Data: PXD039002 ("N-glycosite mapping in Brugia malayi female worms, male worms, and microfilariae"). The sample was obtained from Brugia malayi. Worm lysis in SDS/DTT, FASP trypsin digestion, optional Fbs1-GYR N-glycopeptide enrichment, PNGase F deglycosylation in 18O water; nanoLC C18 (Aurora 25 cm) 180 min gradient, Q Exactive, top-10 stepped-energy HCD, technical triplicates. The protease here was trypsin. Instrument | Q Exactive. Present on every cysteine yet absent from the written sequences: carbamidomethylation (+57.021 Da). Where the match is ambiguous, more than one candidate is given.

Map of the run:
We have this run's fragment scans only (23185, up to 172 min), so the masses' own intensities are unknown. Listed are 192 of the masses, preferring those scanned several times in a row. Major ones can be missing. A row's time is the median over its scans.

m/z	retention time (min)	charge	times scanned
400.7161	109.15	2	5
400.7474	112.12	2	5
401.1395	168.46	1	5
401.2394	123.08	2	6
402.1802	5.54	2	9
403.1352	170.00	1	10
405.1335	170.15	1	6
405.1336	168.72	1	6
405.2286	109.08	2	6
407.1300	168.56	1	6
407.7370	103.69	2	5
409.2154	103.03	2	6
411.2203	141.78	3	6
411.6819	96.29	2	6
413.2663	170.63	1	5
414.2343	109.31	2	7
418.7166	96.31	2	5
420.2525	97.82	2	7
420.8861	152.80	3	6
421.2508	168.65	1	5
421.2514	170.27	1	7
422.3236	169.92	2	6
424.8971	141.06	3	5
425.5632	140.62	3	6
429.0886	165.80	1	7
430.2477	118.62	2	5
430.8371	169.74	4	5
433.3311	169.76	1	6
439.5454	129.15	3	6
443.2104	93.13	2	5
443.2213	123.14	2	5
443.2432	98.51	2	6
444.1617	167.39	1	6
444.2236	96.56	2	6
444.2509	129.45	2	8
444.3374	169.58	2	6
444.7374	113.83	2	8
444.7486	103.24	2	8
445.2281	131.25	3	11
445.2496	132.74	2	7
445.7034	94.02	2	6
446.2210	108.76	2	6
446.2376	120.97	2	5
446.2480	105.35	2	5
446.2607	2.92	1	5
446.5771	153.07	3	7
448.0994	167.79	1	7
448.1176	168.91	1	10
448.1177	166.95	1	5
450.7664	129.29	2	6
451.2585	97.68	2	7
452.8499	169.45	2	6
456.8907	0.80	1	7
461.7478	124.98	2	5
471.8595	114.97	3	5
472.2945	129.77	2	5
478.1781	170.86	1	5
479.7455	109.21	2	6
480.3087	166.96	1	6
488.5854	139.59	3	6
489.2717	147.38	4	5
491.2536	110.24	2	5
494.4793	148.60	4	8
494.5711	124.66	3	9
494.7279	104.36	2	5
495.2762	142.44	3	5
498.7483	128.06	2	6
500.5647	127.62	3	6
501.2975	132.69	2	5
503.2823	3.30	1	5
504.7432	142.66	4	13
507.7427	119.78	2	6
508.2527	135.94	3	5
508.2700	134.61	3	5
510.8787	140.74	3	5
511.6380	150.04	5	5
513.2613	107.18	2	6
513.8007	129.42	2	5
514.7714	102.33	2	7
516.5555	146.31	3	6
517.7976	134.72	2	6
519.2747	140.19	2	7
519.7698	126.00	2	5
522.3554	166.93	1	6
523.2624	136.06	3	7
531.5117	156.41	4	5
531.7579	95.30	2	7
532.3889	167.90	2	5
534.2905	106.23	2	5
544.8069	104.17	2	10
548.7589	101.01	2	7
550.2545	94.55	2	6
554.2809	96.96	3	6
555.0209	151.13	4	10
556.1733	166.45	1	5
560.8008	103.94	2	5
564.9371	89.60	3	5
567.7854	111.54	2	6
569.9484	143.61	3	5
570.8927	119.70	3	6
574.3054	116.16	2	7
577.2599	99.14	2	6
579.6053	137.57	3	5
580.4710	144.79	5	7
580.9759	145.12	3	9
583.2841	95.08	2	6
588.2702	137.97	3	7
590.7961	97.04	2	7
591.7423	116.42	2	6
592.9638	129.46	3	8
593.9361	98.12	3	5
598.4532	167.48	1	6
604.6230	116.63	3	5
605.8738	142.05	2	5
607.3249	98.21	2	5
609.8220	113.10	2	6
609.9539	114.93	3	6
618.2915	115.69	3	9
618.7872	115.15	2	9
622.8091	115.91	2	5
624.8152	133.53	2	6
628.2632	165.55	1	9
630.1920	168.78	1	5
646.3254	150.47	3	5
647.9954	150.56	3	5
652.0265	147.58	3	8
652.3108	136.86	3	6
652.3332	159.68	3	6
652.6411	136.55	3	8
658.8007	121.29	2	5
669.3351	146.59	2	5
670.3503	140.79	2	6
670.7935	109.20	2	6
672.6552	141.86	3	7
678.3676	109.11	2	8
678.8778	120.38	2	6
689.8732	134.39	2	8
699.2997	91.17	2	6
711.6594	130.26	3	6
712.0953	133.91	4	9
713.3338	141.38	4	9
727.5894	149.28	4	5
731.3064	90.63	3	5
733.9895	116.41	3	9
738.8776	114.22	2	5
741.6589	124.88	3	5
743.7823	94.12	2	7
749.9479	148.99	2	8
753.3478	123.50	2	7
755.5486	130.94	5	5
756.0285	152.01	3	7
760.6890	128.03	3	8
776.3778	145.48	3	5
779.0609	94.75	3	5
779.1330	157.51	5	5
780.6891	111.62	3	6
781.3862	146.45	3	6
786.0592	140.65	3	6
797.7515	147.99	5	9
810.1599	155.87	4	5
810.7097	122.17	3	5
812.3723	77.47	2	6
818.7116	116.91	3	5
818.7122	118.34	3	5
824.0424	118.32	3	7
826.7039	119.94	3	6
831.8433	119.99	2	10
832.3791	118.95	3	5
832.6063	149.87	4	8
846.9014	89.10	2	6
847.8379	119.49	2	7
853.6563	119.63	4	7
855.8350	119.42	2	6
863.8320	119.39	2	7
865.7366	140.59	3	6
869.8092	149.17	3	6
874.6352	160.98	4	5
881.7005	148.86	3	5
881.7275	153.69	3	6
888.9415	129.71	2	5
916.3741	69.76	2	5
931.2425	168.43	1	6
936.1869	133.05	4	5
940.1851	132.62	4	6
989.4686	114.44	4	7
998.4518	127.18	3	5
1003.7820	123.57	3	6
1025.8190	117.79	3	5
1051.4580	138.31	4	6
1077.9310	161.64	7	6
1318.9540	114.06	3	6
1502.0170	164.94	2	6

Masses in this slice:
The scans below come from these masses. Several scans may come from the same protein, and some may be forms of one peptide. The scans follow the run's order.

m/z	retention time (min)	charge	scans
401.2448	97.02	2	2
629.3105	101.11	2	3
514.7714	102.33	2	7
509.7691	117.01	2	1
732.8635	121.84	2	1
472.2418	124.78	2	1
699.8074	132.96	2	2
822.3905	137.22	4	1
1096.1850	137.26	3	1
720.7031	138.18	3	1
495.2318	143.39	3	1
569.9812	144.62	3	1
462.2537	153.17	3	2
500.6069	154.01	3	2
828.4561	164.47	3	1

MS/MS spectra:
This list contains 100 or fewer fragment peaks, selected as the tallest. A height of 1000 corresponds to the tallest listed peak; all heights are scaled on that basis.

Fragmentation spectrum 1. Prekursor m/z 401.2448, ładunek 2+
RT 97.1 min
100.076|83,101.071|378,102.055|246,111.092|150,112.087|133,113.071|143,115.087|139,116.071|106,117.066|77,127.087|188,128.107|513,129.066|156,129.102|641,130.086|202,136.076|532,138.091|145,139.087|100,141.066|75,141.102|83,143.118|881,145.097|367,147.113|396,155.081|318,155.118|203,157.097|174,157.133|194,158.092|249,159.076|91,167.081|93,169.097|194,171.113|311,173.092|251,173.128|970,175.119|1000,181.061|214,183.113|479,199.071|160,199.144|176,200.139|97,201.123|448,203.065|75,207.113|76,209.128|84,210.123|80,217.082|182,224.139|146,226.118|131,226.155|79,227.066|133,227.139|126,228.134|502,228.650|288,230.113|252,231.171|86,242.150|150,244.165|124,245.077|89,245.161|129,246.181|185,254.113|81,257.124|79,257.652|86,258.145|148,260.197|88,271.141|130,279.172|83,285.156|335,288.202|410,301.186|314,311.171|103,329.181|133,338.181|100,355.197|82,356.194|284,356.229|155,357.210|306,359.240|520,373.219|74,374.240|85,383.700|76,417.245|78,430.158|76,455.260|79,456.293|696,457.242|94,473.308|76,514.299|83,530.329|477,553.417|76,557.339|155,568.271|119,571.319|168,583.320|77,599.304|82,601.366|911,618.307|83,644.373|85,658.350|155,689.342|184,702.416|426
ID: VTAGVQVK
Match confidence: 99%
Fragment matches: immonium Q 101.071; y1-18 129.102; y1-17 130.086; y1 147.113; a2 173.128; b2-18 183.113; b2 201.123; int AGV 228.134; int TAG 230.113; a3 244.165; y2 246.181; int GVQ 285.156; y6(2+) 301.186; b4-18 311.171; b4 329.181; int AGVQ 356.194; y3-18 356.229; y3-17 357.210; y3 374.240; y4 473.308; y5 530.329; y6 601.366; y7 702.416

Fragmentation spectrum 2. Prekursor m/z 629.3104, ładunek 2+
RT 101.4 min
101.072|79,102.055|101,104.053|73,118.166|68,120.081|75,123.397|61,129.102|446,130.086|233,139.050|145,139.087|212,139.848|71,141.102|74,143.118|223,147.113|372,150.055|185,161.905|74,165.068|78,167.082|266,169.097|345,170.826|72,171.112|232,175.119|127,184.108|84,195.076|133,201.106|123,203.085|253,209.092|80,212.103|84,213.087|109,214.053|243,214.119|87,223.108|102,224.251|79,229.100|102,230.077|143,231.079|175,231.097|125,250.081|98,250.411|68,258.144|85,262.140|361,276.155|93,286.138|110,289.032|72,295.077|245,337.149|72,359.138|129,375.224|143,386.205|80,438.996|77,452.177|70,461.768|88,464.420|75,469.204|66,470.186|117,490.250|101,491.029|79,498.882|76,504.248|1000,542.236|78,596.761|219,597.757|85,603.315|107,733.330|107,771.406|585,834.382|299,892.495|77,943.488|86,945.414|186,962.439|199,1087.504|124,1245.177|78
ID: VADSNPAVPMEK
Match confidence: 99%
Fragment matches: immonium E 102.055; immonium M 104.053; y1-18 129.102; y1-17 130.086; a2 143.118; y1 147.113; b2 171.112; a3 258.144; y2 276.155; b3 286.138; y7(2+) 386.205; b5-18 469.204; b5-17 470.186; y4 504.248; y5 603.315; y7 771.406; y10 1087.504
Another precursor seems to contribute: M(ox)M(ox)QTENDLDK (2+, m/z 628.76): y2 262.140; b2 295.077; y3 375.224; y4 490.250; y6 733.330; y7 834.382; y8 962.439

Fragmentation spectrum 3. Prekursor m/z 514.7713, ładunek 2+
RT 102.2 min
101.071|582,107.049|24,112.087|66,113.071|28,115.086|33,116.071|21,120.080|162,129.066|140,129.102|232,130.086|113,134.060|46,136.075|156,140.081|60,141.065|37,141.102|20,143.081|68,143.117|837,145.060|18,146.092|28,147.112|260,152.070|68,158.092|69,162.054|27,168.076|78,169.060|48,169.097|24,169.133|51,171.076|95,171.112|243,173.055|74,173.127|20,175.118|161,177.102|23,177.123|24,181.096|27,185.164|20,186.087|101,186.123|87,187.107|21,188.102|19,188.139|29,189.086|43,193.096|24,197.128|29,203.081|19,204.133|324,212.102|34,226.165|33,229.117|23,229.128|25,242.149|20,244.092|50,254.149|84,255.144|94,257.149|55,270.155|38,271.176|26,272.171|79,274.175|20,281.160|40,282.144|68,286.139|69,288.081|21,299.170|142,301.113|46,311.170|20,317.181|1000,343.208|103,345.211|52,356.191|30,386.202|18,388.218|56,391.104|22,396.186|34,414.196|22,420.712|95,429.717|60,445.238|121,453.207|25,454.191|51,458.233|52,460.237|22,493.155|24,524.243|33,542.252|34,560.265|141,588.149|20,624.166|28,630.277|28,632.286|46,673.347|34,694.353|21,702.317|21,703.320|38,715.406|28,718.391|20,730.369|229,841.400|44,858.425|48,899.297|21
ID: none found

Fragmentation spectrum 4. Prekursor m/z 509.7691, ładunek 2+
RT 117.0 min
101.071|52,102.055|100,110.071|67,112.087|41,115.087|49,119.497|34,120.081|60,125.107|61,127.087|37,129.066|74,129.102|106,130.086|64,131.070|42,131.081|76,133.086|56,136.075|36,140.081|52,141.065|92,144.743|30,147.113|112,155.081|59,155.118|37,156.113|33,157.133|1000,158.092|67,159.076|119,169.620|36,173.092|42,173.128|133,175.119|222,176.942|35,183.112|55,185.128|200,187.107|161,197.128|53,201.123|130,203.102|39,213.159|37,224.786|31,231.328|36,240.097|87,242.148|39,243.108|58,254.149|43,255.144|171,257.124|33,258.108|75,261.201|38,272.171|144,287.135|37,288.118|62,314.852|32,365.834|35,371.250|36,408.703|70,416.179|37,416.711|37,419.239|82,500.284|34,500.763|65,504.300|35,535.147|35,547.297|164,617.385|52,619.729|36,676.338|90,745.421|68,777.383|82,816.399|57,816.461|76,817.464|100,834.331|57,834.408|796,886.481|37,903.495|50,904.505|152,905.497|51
ID: AIGTEQFPR
Match confidence: 99%
Fragment matches: immonium Q 101.071; immonium E 102.055; immonium R-17 112.087; immonium F 120.081; int GT-28 131.081; int GT-18 141.065; a2 157.133; y1-17 158.092; int GT 159.076; y1 175.119; b2 185.128; int EQ-18 240.097; b3 242.148; y2-17 255.144; int EQ 258.108; y2 272.171; int GTE 288.118; y7-18(2+) 408.703; int GTEQ 416.179; y3 419.239; parent-18(2+) 500.763; y4 547.297; y5 676.338; y6 777.383; y7-18 816.399; y7 834.408

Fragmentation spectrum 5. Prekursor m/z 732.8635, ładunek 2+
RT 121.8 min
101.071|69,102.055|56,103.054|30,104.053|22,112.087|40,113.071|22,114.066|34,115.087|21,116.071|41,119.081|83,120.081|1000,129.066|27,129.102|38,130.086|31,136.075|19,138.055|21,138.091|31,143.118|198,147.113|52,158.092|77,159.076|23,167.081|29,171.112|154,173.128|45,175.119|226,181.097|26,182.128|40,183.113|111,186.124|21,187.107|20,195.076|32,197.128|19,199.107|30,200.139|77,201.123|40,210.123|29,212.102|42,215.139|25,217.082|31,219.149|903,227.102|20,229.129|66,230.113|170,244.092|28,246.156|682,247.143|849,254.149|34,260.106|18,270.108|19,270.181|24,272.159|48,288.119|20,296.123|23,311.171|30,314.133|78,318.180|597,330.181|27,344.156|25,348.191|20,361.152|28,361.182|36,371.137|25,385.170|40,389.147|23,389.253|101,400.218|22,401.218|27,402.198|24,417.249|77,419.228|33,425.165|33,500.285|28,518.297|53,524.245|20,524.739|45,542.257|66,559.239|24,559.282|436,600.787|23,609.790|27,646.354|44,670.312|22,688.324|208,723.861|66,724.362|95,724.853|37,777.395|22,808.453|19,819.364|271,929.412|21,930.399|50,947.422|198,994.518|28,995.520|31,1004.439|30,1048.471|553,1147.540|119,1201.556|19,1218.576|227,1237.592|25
ID: FVAVTQMEPTDAR
Match confidence: 99%
Fragment matches: immonium Q 101.071; immonium E 102.055; immonium M 104.053; immonium R-17 112.087; immonium F 120.081; int VA-28 143.118; y1-17 158.092; int VA 171.112; int VT-28 173.128; y1 175.119; int PT-18 181.097; int VT-18 183.113; int PT 199.107; int VT 201.123; int TQ-18 212.102; int TD 217.082; a2 219.149; int EP 227.102; y2-17 229.129; int TQ 230.113; y2 246.156; b2 247.143; int AVT-18 254.149; int QM 260.106; int TDA-18 270.108; int VAV 270.181; int AVT 272.159; int TDA 288.119; int PTD-18 296.123; int PTD 314.133; b3 318.180; y3-17 344.156; int TQM 361.152; y3 361.182; int QME-18 371.137; int PTDA 385.170; int QME 389.147; a4 389.253; int AVTQ 400.218; b4 417.249; b5-18 500.285; b5 518.297; y9(2+) 524.739; y5-17 542.257; y5 559.282; y11-18(2+) 600.787; y11(2+) 609.790; b6 646.354; y6-18 670.312; y6 688.324; parent-18(2+) 723.861; parent-18(2+) 13C 724.362; b7 777.395; y7 819.364; y8-18 929.412; y8-17 930.399; y8 947.422; y9 1048.471; y10 1147.540; b11-18 1201.556; y11 1218.576

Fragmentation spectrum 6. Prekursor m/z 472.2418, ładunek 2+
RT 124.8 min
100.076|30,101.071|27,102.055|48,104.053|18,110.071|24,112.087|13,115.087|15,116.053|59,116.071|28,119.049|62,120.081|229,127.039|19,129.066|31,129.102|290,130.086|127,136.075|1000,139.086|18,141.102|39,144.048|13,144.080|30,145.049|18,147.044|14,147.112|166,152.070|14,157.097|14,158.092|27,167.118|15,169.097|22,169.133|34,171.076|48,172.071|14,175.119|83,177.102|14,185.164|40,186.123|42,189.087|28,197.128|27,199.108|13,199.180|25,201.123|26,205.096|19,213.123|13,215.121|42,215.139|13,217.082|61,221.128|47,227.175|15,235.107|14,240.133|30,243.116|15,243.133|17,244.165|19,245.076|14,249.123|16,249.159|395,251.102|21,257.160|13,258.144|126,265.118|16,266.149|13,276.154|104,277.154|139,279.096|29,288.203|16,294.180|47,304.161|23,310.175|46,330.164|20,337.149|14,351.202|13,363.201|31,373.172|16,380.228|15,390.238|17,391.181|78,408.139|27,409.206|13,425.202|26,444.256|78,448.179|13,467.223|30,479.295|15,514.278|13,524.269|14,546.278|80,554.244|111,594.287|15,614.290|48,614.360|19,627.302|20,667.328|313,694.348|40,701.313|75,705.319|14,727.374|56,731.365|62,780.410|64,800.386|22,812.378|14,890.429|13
ID: YLLYDEK
Match confidence: 99%
Fragment matches: immonium E 102.055; y1-18 129.102; y1-17 130.086; immonium Y 136.075; y1 147.112; int LL-28 199.180; int DE-28 217.082; int LL 227.175; int DE 245.076; a2 249.159; int YD-28 251.102; y2-18 258.144; y2 276.154; b2 277.154; int YD 279.096; y3-18 373.172; b3 390.238; y3 391.181; int YDE 408.139; y4 554.244; y5 667.328; y6 780.410

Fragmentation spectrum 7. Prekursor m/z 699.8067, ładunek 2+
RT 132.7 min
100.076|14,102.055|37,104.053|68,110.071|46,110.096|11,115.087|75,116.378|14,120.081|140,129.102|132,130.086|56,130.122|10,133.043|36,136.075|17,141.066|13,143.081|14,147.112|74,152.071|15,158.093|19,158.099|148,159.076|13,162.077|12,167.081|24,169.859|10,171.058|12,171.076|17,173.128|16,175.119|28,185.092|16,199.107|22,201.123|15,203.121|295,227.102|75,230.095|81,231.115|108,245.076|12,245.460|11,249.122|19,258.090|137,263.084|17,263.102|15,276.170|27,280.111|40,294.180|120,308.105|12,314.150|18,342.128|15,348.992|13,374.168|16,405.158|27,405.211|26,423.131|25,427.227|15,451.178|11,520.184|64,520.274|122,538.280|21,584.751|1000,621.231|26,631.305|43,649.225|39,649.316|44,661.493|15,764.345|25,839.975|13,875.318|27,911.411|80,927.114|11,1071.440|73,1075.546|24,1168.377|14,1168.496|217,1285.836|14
ID: MVPCFDEPEFK
Match confidence: 99%
Fragment matches: immonium E 102.055; immonium M 104.053; immonium F 120.081; y1-18 129.102; y1-17 130.086; immonium C(cam) 133.043; y1 147.112; int EP-28 199.107; a2 203.121; int EP 227.102; int PC-28 230.095; b2 231.115; int DE 245.076; int PC 258.090; int FD 263.102; y2-18 276.170; int CF-28 280.111; y2 294.180; int CF 308.105; int DEP 342.128; int PEF 374.168; int PCF 405.158; y3-18 405.211; int CFD 423.131; int PCFD 520.184; y4 520.274; y9(2+) 584.751; y5-18 631.305; int PCFDE 649.225; y5 649.316; y6 764.345; y7 911.411; y8 1071.440; y9 1168.496

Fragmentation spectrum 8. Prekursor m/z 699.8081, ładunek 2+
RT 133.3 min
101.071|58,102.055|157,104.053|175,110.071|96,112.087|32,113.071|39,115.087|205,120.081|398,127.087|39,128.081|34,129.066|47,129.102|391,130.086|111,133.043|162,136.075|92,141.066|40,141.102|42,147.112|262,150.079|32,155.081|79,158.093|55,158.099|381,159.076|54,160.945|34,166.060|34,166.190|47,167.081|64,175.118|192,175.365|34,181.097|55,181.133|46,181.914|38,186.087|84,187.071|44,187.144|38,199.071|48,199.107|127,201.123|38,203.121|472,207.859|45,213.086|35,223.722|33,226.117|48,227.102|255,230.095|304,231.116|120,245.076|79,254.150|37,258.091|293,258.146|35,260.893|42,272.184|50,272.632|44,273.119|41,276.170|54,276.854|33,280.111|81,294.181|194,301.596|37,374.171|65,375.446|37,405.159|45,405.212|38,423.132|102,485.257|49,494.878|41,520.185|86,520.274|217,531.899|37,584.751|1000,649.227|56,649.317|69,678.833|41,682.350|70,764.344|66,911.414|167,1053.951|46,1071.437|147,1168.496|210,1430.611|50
Same precursor as scan 7. Shared peaks include scan 7's y2, y4, y5, y6, y7, y8, y9 and y9(2+).
ID: MVPCFDEPEFK
Match confidence: 99%
Fragment matches: immonium E 102.055; immonium M 104.053; immonium F 120.081; y1-18 129.102; y1-17 130.086; immonium C(cam) 133.043; y1 147.112; int EP-28 199.107; a2 203.121; int EP 227.102; int PC-28 230.095; b2 231.116; int DE 245.076; int PC 258.091; y2-18 276.170; y2 294.181; int PEF 374.171; int PCF 405.159; y3-18 405.212; int CFD 423.132; int PCFD 520.185; y4 520.274; y9(2+) 584.751; int PCFDE 649.227; y5 649.317; y6 764.344; y7 911.414; y8 1071.437; y9 1168.496

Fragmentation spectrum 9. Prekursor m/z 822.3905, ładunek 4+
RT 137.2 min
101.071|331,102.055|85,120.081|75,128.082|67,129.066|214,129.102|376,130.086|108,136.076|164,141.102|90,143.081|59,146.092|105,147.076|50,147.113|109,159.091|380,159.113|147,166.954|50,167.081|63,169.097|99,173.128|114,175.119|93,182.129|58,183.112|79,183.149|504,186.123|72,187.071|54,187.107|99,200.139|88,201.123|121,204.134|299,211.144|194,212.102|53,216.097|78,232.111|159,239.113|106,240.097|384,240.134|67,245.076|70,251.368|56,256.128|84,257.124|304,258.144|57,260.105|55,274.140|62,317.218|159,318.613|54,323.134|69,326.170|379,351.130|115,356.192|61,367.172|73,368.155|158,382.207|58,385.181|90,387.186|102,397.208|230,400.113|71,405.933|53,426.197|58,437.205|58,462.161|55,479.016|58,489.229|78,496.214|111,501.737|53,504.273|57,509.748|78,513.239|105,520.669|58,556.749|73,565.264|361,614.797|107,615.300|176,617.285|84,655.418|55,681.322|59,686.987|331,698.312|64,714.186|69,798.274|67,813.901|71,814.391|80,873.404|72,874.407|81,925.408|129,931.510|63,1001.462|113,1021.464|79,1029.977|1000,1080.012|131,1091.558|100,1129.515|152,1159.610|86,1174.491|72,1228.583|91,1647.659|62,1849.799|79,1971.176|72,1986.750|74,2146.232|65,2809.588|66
ID: VSSSQQQQQQVPIDAWDDEADEKEEVIGK
Match confidence: 90%
Fragment matches: immonium Q 101.071; immonium E 102.055; y1-18 129.102; y1-17 130.086; y1 147.113; immonium W 159.091; y3(2+) 159.113; b2-18 169.097; y2-18 186.123; b2 187.107; y2 204.134; b3-18 256.128; b3 274.140; y3 317.218; int PID 326.170; int QQV 356.192; int QQQ 385.181; int EKE 387.186; int PIDA 397.208; b5 489.229; int QQQQ 513.239; y11-17(2+) 615.300; b6 617.285; y12(2+) 681.322; y18(3+) 686.987; int PIDAWD 698.312; b8 873.404; y8 931.510; b9 1001.462; y18-17(2+) 1021.464; y18(2+) 1029.977; b10 1129.515; b11 1228.583

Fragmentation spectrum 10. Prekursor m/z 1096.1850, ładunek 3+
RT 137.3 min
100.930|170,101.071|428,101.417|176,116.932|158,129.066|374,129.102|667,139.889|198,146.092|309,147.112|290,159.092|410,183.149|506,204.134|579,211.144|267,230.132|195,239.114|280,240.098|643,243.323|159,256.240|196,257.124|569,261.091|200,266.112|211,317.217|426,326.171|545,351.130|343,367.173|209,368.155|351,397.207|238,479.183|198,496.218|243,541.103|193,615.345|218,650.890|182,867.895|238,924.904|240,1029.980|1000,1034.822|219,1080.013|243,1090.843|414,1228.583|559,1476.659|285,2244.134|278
The same neutral mass as scan 9, at another charge and at about the same time. Recurring here: scan 9's b11, y1, y2, y3 and y18(2+).
ID: VSSSQQQQQQVPIDAWDDEADEKEEVIGK
Match confidence: 60%
Fragment matches: immonium Q 101.071; y1-18 129.102; y1 147.112; immonium W 159.092; y2 204.134; y3 317.217; int PID 326.171; int PIDA 397.207; y16(2+) 924.904; y18(2+) 1029.980; b11 1228.583; y13 1476.659

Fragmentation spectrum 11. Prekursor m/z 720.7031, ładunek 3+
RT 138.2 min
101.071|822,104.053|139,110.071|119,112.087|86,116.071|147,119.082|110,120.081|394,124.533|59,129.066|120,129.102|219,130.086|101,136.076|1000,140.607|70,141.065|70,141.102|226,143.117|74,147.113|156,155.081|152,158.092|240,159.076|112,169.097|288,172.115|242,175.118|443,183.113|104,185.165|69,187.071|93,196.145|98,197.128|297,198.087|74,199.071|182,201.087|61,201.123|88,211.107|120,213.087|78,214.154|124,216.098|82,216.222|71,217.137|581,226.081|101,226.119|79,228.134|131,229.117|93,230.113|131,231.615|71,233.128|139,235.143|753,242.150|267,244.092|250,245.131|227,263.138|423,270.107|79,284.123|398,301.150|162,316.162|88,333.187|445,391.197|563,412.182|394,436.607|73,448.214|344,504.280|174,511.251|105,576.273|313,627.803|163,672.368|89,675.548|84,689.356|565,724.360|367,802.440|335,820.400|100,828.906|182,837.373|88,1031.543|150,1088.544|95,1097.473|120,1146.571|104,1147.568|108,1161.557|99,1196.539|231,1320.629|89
ID: YVQLPADQVDTQLLQDASR
Match confidence: 99%
Fragment matches: immonium Q 101.071; immonium R-17 112.087; immonium Y 136.076; int AS-18 141.065; int PA-28 141.102; y1-17 158.092; int AS 159.076; int PA 169.097; y1 175.118; int AD 187.071; int QL-28 214.154; y4-17(2+) 216.098; int VQ 228.134; int TQ 230.113; a2 235.143; int QL 242.150; int DQ 244.092; b2-18 245.131; b2 263.138; int PAD 284.123; y3-17 316.162; y3 333.187; b3 391.197; int PADQ 412.182; y4 448.214; b4 504.280; int PADQV 511.251; y5 576.273; b6 672.368; y6 689.356; y7 802.440; y15-17(2+) 820.400; y15(2+) 828.906; y9 1031.543; y10 1146.571; y10 13C 1147.568

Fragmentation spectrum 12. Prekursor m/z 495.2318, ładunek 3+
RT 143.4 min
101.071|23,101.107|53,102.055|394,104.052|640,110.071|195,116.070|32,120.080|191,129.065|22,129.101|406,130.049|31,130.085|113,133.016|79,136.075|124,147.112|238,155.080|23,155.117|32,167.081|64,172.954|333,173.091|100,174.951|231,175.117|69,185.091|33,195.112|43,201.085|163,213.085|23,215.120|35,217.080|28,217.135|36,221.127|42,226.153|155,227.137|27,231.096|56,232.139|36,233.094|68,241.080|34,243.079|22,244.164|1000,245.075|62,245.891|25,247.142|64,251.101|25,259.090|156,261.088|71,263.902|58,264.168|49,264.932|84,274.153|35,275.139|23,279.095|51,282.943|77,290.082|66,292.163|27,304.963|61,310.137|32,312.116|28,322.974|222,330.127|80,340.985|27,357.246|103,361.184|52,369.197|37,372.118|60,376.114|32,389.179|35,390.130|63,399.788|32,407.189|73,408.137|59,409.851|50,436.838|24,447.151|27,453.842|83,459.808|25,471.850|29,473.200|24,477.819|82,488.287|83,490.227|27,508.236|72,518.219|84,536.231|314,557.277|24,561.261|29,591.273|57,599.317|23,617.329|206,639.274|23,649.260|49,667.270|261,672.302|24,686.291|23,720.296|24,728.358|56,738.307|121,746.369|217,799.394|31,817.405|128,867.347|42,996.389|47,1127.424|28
ID: KYDEMAEEMLPK
Match confidence: 99%
Fragment matches: a1 101.107; immonium E 102.055; immonium M 104.052; y1-18 129.101; y1-17 130.085; immonium Y 136.075; y1 147.112; int AE-28 173.091; int AE 201.085; int DE-28 217.080; y2-18 226.153; y2-17 227.137; int EE-28 231.096; int EM-28 233.094; int EE-18 241.080; int EM-18 243.079; y2 244.164; int DE 245.075; int YD-28 251.101; int EE 259.090; int EM 261.088; a2 264.168; b2-18 274.153; b2-17 275.139; int YD 279.095; b2 292.163; int AEE-18 312.116; int AEE 330.127; y3 357.246; int EEM-18 372.118; int DEM 376.114; b3-18 389.179; int EEM 390.130; b3 407.189; int YDE 408.137; int DEMA 447.151; y4 488.287; a4 508.236; b4-18 518.219; b4 536.231; y5-18 599.317; y5 617.329; a5 639.274; b5-18 649.260; b5 667.270; b6-18 720.296; y6-18 728.358; b6 738.307; y6 746.369; y7-18 799.394; y7 817.405; b7 867.347; b8 996.389; b9 1127.424

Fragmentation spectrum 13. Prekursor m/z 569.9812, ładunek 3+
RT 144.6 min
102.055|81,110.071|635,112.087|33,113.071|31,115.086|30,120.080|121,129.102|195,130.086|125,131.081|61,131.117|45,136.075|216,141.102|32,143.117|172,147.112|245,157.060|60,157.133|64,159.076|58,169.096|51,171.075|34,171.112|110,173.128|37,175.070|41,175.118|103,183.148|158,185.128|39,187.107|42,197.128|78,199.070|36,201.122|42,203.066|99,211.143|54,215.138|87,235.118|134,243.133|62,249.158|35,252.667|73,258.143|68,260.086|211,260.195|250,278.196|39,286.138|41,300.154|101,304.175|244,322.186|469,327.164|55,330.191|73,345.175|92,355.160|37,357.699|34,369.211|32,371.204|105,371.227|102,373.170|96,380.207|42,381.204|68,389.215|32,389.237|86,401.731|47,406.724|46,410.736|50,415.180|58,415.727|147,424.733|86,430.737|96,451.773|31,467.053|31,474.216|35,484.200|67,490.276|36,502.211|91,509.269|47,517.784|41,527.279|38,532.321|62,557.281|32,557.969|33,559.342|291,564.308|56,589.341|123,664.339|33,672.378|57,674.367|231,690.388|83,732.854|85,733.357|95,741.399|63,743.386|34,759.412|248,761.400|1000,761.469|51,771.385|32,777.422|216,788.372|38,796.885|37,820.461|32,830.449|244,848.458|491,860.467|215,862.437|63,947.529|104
ID: AIHPIGTSAVSN(deam)GIEIK
Match confidence: 99%
Fragment matches: immonium E 102.055; immonium H 110.071; y1-18 129.102; y1-17 130.086; int GT-28 131.081; int IG-28 143.117; y1 147.112; a2 157.133; int GT 159.076; int VS-18 169.096; int IG 171.112; int SN(deam)-28 175.070; int PI-28 183.148; b2 185.128; int VS 187.107; int SN(deam) 203.066; int PI 211.143; int IE-28 215.138; int HP 235.118; int IE 243.133; int SAV 258.143; int SN(deam)G 260.086; y2 260.195; int N(deam)GI 286.138; int GIE 300.154; b3-18 304.175; b3 322.186; int SAVS 345.175; int PIGT 369.211; y3-18 371.227; int AVSN(deam) 373.170; b8-18(2+) 380.207; y7(2+) 381.204; b8(2+) 389.215; y3 389.237; int N(deam)GIE 415.180; b9-18(2+) 415.727; b9(2+) 424.733; y8(2+) 430.737; b11(2+) 517.784; int PIGTSA 527.279; b5 532.321; y5 559.342; b6 589.341; b7-18 672.378; y6 674.367; b7 690.388; y7-18 743.386; b8-18 759.412; y7 761.400; b8 777.422; a9 820.461; b9-18 830.449; b9 848.458; y8 860.467; b10 947.529

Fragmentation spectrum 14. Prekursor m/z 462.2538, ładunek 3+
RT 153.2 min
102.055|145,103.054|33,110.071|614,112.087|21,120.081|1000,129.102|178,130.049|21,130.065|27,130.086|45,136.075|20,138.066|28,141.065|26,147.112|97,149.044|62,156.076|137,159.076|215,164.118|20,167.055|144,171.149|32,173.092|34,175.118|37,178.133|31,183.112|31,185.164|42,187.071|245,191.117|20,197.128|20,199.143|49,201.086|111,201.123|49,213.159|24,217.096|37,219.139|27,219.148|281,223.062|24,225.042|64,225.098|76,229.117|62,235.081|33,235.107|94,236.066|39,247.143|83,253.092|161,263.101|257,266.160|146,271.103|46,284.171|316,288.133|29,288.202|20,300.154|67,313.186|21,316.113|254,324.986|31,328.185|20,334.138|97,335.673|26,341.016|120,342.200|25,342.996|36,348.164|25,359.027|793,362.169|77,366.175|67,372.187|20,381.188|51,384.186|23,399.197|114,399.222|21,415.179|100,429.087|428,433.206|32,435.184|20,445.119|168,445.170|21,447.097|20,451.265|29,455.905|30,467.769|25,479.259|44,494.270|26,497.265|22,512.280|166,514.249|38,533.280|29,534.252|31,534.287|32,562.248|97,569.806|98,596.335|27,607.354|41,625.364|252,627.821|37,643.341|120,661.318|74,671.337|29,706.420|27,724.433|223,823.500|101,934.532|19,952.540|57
ID: VFDAEVVILDHK
Match confidence: 99%
Fragment matches: immonium E 102.055; immonium H 110.071; immonium F 120.081; y1-18 129.102; y1-17 130.086; y1 147.112; int DA-28 159.076; int VV-28 171.149; int AE-28 173.092; int VI-28 185.164; int DA 187.071; int VV 199.143; int AE 201.086; int EV-28 201.123; int VI 213.159; a2 219.148; int DH-28 225.098; int EV 229.117; int FD-28 235.107; b2 247.143; int DH 253.092; int FD 263.101; y2-18 266.160; y2 284.171; int AEV 300.154; y5(2+) 313.186; int DAE 316.113; int EVV 328.185; int FDA 334.138; int ILD 342.200; b3 362.169; int LDH 366.175; y3-18 381.188; y3 399.197; int AEVV 399.222; int DAEV 415.179; b4 433.206; y8-18(2+) 467.769; int ILDH 479.259; y4-18 494.270; y4 512.280; a5 534.252; b5 562.248; y10(2+) 569.806; y5-18 607.354; y5 625.364; y11(2+) 643.341; b6 661.318; y6-18 706.420; y6 724.433; y7 823.500; y8-18 934.532; y8 952.540

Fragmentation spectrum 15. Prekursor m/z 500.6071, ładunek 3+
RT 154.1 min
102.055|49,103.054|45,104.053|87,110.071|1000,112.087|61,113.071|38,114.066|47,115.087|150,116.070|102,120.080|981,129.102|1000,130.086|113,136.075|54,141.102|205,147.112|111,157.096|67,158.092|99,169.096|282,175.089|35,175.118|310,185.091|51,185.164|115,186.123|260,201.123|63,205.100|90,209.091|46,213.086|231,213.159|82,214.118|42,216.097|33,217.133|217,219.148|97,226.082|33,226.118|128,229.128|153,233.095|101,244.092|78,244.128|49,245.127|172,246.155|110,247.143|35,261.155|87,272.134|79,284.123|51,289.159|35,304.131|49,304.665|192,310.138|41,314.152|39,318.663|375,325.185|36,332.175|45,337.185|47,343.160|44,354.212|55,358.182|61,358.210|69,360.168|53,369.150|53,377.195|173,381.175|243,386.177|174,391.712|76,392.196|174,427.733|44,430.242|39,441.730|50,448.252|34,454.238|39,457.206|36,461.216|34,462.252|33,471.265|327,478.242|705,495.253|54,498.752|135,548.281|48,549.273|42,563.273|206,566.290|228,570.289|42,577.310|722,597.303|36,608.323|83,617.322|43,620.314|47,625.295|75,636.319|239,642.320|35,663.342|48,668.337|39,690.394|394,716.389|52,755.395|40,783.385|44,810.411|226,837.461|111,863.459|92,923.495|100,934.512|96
ID: GKPAPDPFLVTMAR
Match confidence: 99%
Fragment matches: immonium M 104.053; immonium R-17 112.087; immonium F 120.080; y1-17 158.092; b2-17 169.096; y1 175.118; int PD-28 185.091; int LV-28 185.164; b2 186.123; int VT 201.123; int TM-28 205.100; int PD 213.086; int LV 213.159; b5-18(2+) 217.133; y2-17 229.128; int TM 233.095; int PF 245.127; y2 246.155; int APD 284.123; y5(2+) 289.159; int TMA 304.131; int PDP 310.138; b7(2+) 332.175; b4-17 337.185; b4 354.212; int PFL 358.210; y3-17 360.168; y3 377.195; int PAPD 381.175; int PDPF 457.206; y4-17 461.216; b9(2+) 462.252; y4 478.242; b6-18 548.281; b6 566.290; int PDPFL 570.289; y5 577.310; int PAPDPF 625.295; b7 663.342; y6 690.394; b8 810.411; y7 837.461; b9 923.495; y8 934.512

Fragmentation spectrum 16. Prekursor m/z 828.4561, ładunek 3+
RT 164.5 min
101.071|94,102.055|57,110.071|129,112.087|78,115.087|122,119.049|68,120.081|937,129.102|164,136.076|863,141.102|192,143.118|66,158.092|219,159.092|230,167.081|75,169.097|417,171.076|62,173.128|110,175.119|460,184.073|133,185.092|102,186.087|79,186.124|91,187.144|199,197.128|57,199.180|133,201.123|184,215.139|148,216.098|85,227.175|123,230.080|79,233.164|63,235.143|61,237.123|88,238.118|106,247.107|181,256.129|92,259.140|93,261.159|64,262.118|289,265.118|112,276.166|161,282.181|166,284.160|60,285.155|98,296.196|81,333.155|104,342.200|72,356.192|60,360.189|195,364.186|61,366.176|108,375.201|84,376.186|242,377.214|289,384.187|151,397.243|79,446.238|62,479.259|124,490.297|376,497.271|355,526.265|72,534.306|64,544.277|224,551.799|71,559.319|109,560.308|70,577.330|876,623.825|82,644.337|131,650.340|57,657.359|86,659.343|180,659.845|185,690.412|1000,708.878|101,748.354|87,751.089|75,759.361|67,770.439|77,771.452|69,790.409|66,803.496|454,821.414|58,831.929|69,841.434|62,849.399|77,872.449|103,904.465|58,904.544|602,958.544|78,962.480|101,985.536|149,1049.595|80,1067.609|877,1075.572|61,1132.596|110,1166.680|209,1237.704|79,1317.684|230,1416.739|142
ID: AGSPAIFDILFNAVYTLISLTTR
Match confidence: 99%
Fragment matches: a2 101.071; immonium R-17 112.087; immonium F 120.081; immonium Y 136.076; int PA-28 141.102; y1-17 158.092; int SP-18 167.081; int PA 169.097; int IS-28 173.128; y1 175.119; int SP 185.092; int NA 186.087; int TL-28 187.144; int TL-18 197.128; int IL-28 199.180; int IS 201.123; int TL 215.139; b3 216.098; int IL 227.175; int IF-28 233.164; int YT-28 237.123; int SPA-18 238.118; int YT-18 247.107; int SPA 256.129; y2-17 259.140; int IF 261.159; int FN 262.118; int YT 265.118; y2 276.166; int PAI 282.181; int NAV 285.155; int FNA 333.155; int DIL 342.200; a5 356.192; y3-17 360.189; int VYT 364.186; b5-18 366.176; int LFN 375.201; int IFD 376.186; y3 377.214; b5 384.187; int LFNA 446.238; b6-18 479.259; y4 490.297; b6 497.271; y9(2+) 534.306; int PAIFD 544.277; y5-18 559.319; y5-17 560.308; y5 577.330; b7 644.337; int PAIFDI 657.359; y6 690.412; b8 759.361; y7 803.496; b9 872.449; y8 904.544; b10 985.536; y9-18 1049.595; y9 1067.609; b11 1132.596; y10 1166.680; y11 1237.704; b13 1317.684; b14 1416.739

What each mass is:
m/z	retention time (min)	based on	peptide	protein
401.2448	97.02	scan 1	VTAGVQVK	Bm5654, isoform c (A0A1P6C580)
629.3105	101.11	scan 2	VADSNPAVPMEK	Bm5654, isoform c (A0A1P6C580)
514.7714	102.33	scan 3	unknown	-
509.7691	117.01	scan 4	AIGTEQFPR	Bm5654, isoform c (A0A1P6C580)
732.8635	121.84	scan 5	FVAVTQMEPTDAR	Bm5654, isoform c (A0A1P6C580)
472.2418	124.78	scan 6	YLLYDEK	Bm5654, isoform c (A0A1P6C580)
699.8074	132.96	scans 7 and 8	MVPCFDEPEFK	Bm5654, isoform c (A0A1P6C580)
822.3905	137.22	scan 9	VSSSQQQQQQVPIDAWDDEADEKEEVIGK	bma-erfa-3
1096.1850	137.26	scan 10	VSSSQQQQQQVPIDAWDDEADEKEEVIGK (uncertain)	bma-erfa-3, if the peptide is right
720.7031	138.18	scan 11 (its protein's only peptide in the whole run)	YVQLPADQVDTQLLQDASR	Bma-gut-2 (rests on one peptide)
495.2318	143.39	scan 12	KYDEMAEEMLPK	Bm9715, isoform a (A0A0J9XSZ6)
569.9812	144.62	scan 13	AIHPIGTSAVSN(deam)GIEIK	Bm5654, isoform c (A0A1P6C580)
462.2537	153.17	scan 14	VFDAEVVILDHK	bma-erfa-3
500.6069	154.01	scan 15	GKPAPDPFLVTMAR	Bm9715, isoform a (A0A0J9XSZ6)
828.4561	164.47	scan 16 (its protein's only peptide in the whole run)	AGSPAIFDILFNAVYTLISLTTR	Bma-ret-1 (rests on one peptide)

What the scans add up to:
- Scans 1, 2, 4, 5, 6, 7, 8 and 13: 7 peptides of Bm5654, isoform c (Bm5654, A0A1P6C580). These scans cover residues 8-19, 176-184, 253-260, 316-328, 330-340, 347-363 and 473-479 of its 1089 residues.
- Scans 9 and 14: 2 peptides of BMA-ERFA-3 (bma-erfa-3, A0A0H5SCL8). These scans cover residues 106-134 and 557-568 of its 659 residues. Scan 10 may belong here too.
- Scans 12 and 15: 2 peptides of Bm9715, isoform a (Bm9715, A0A0J9XSZ6). These scans cover residues 97-108 and 169-182 of its 258 residues.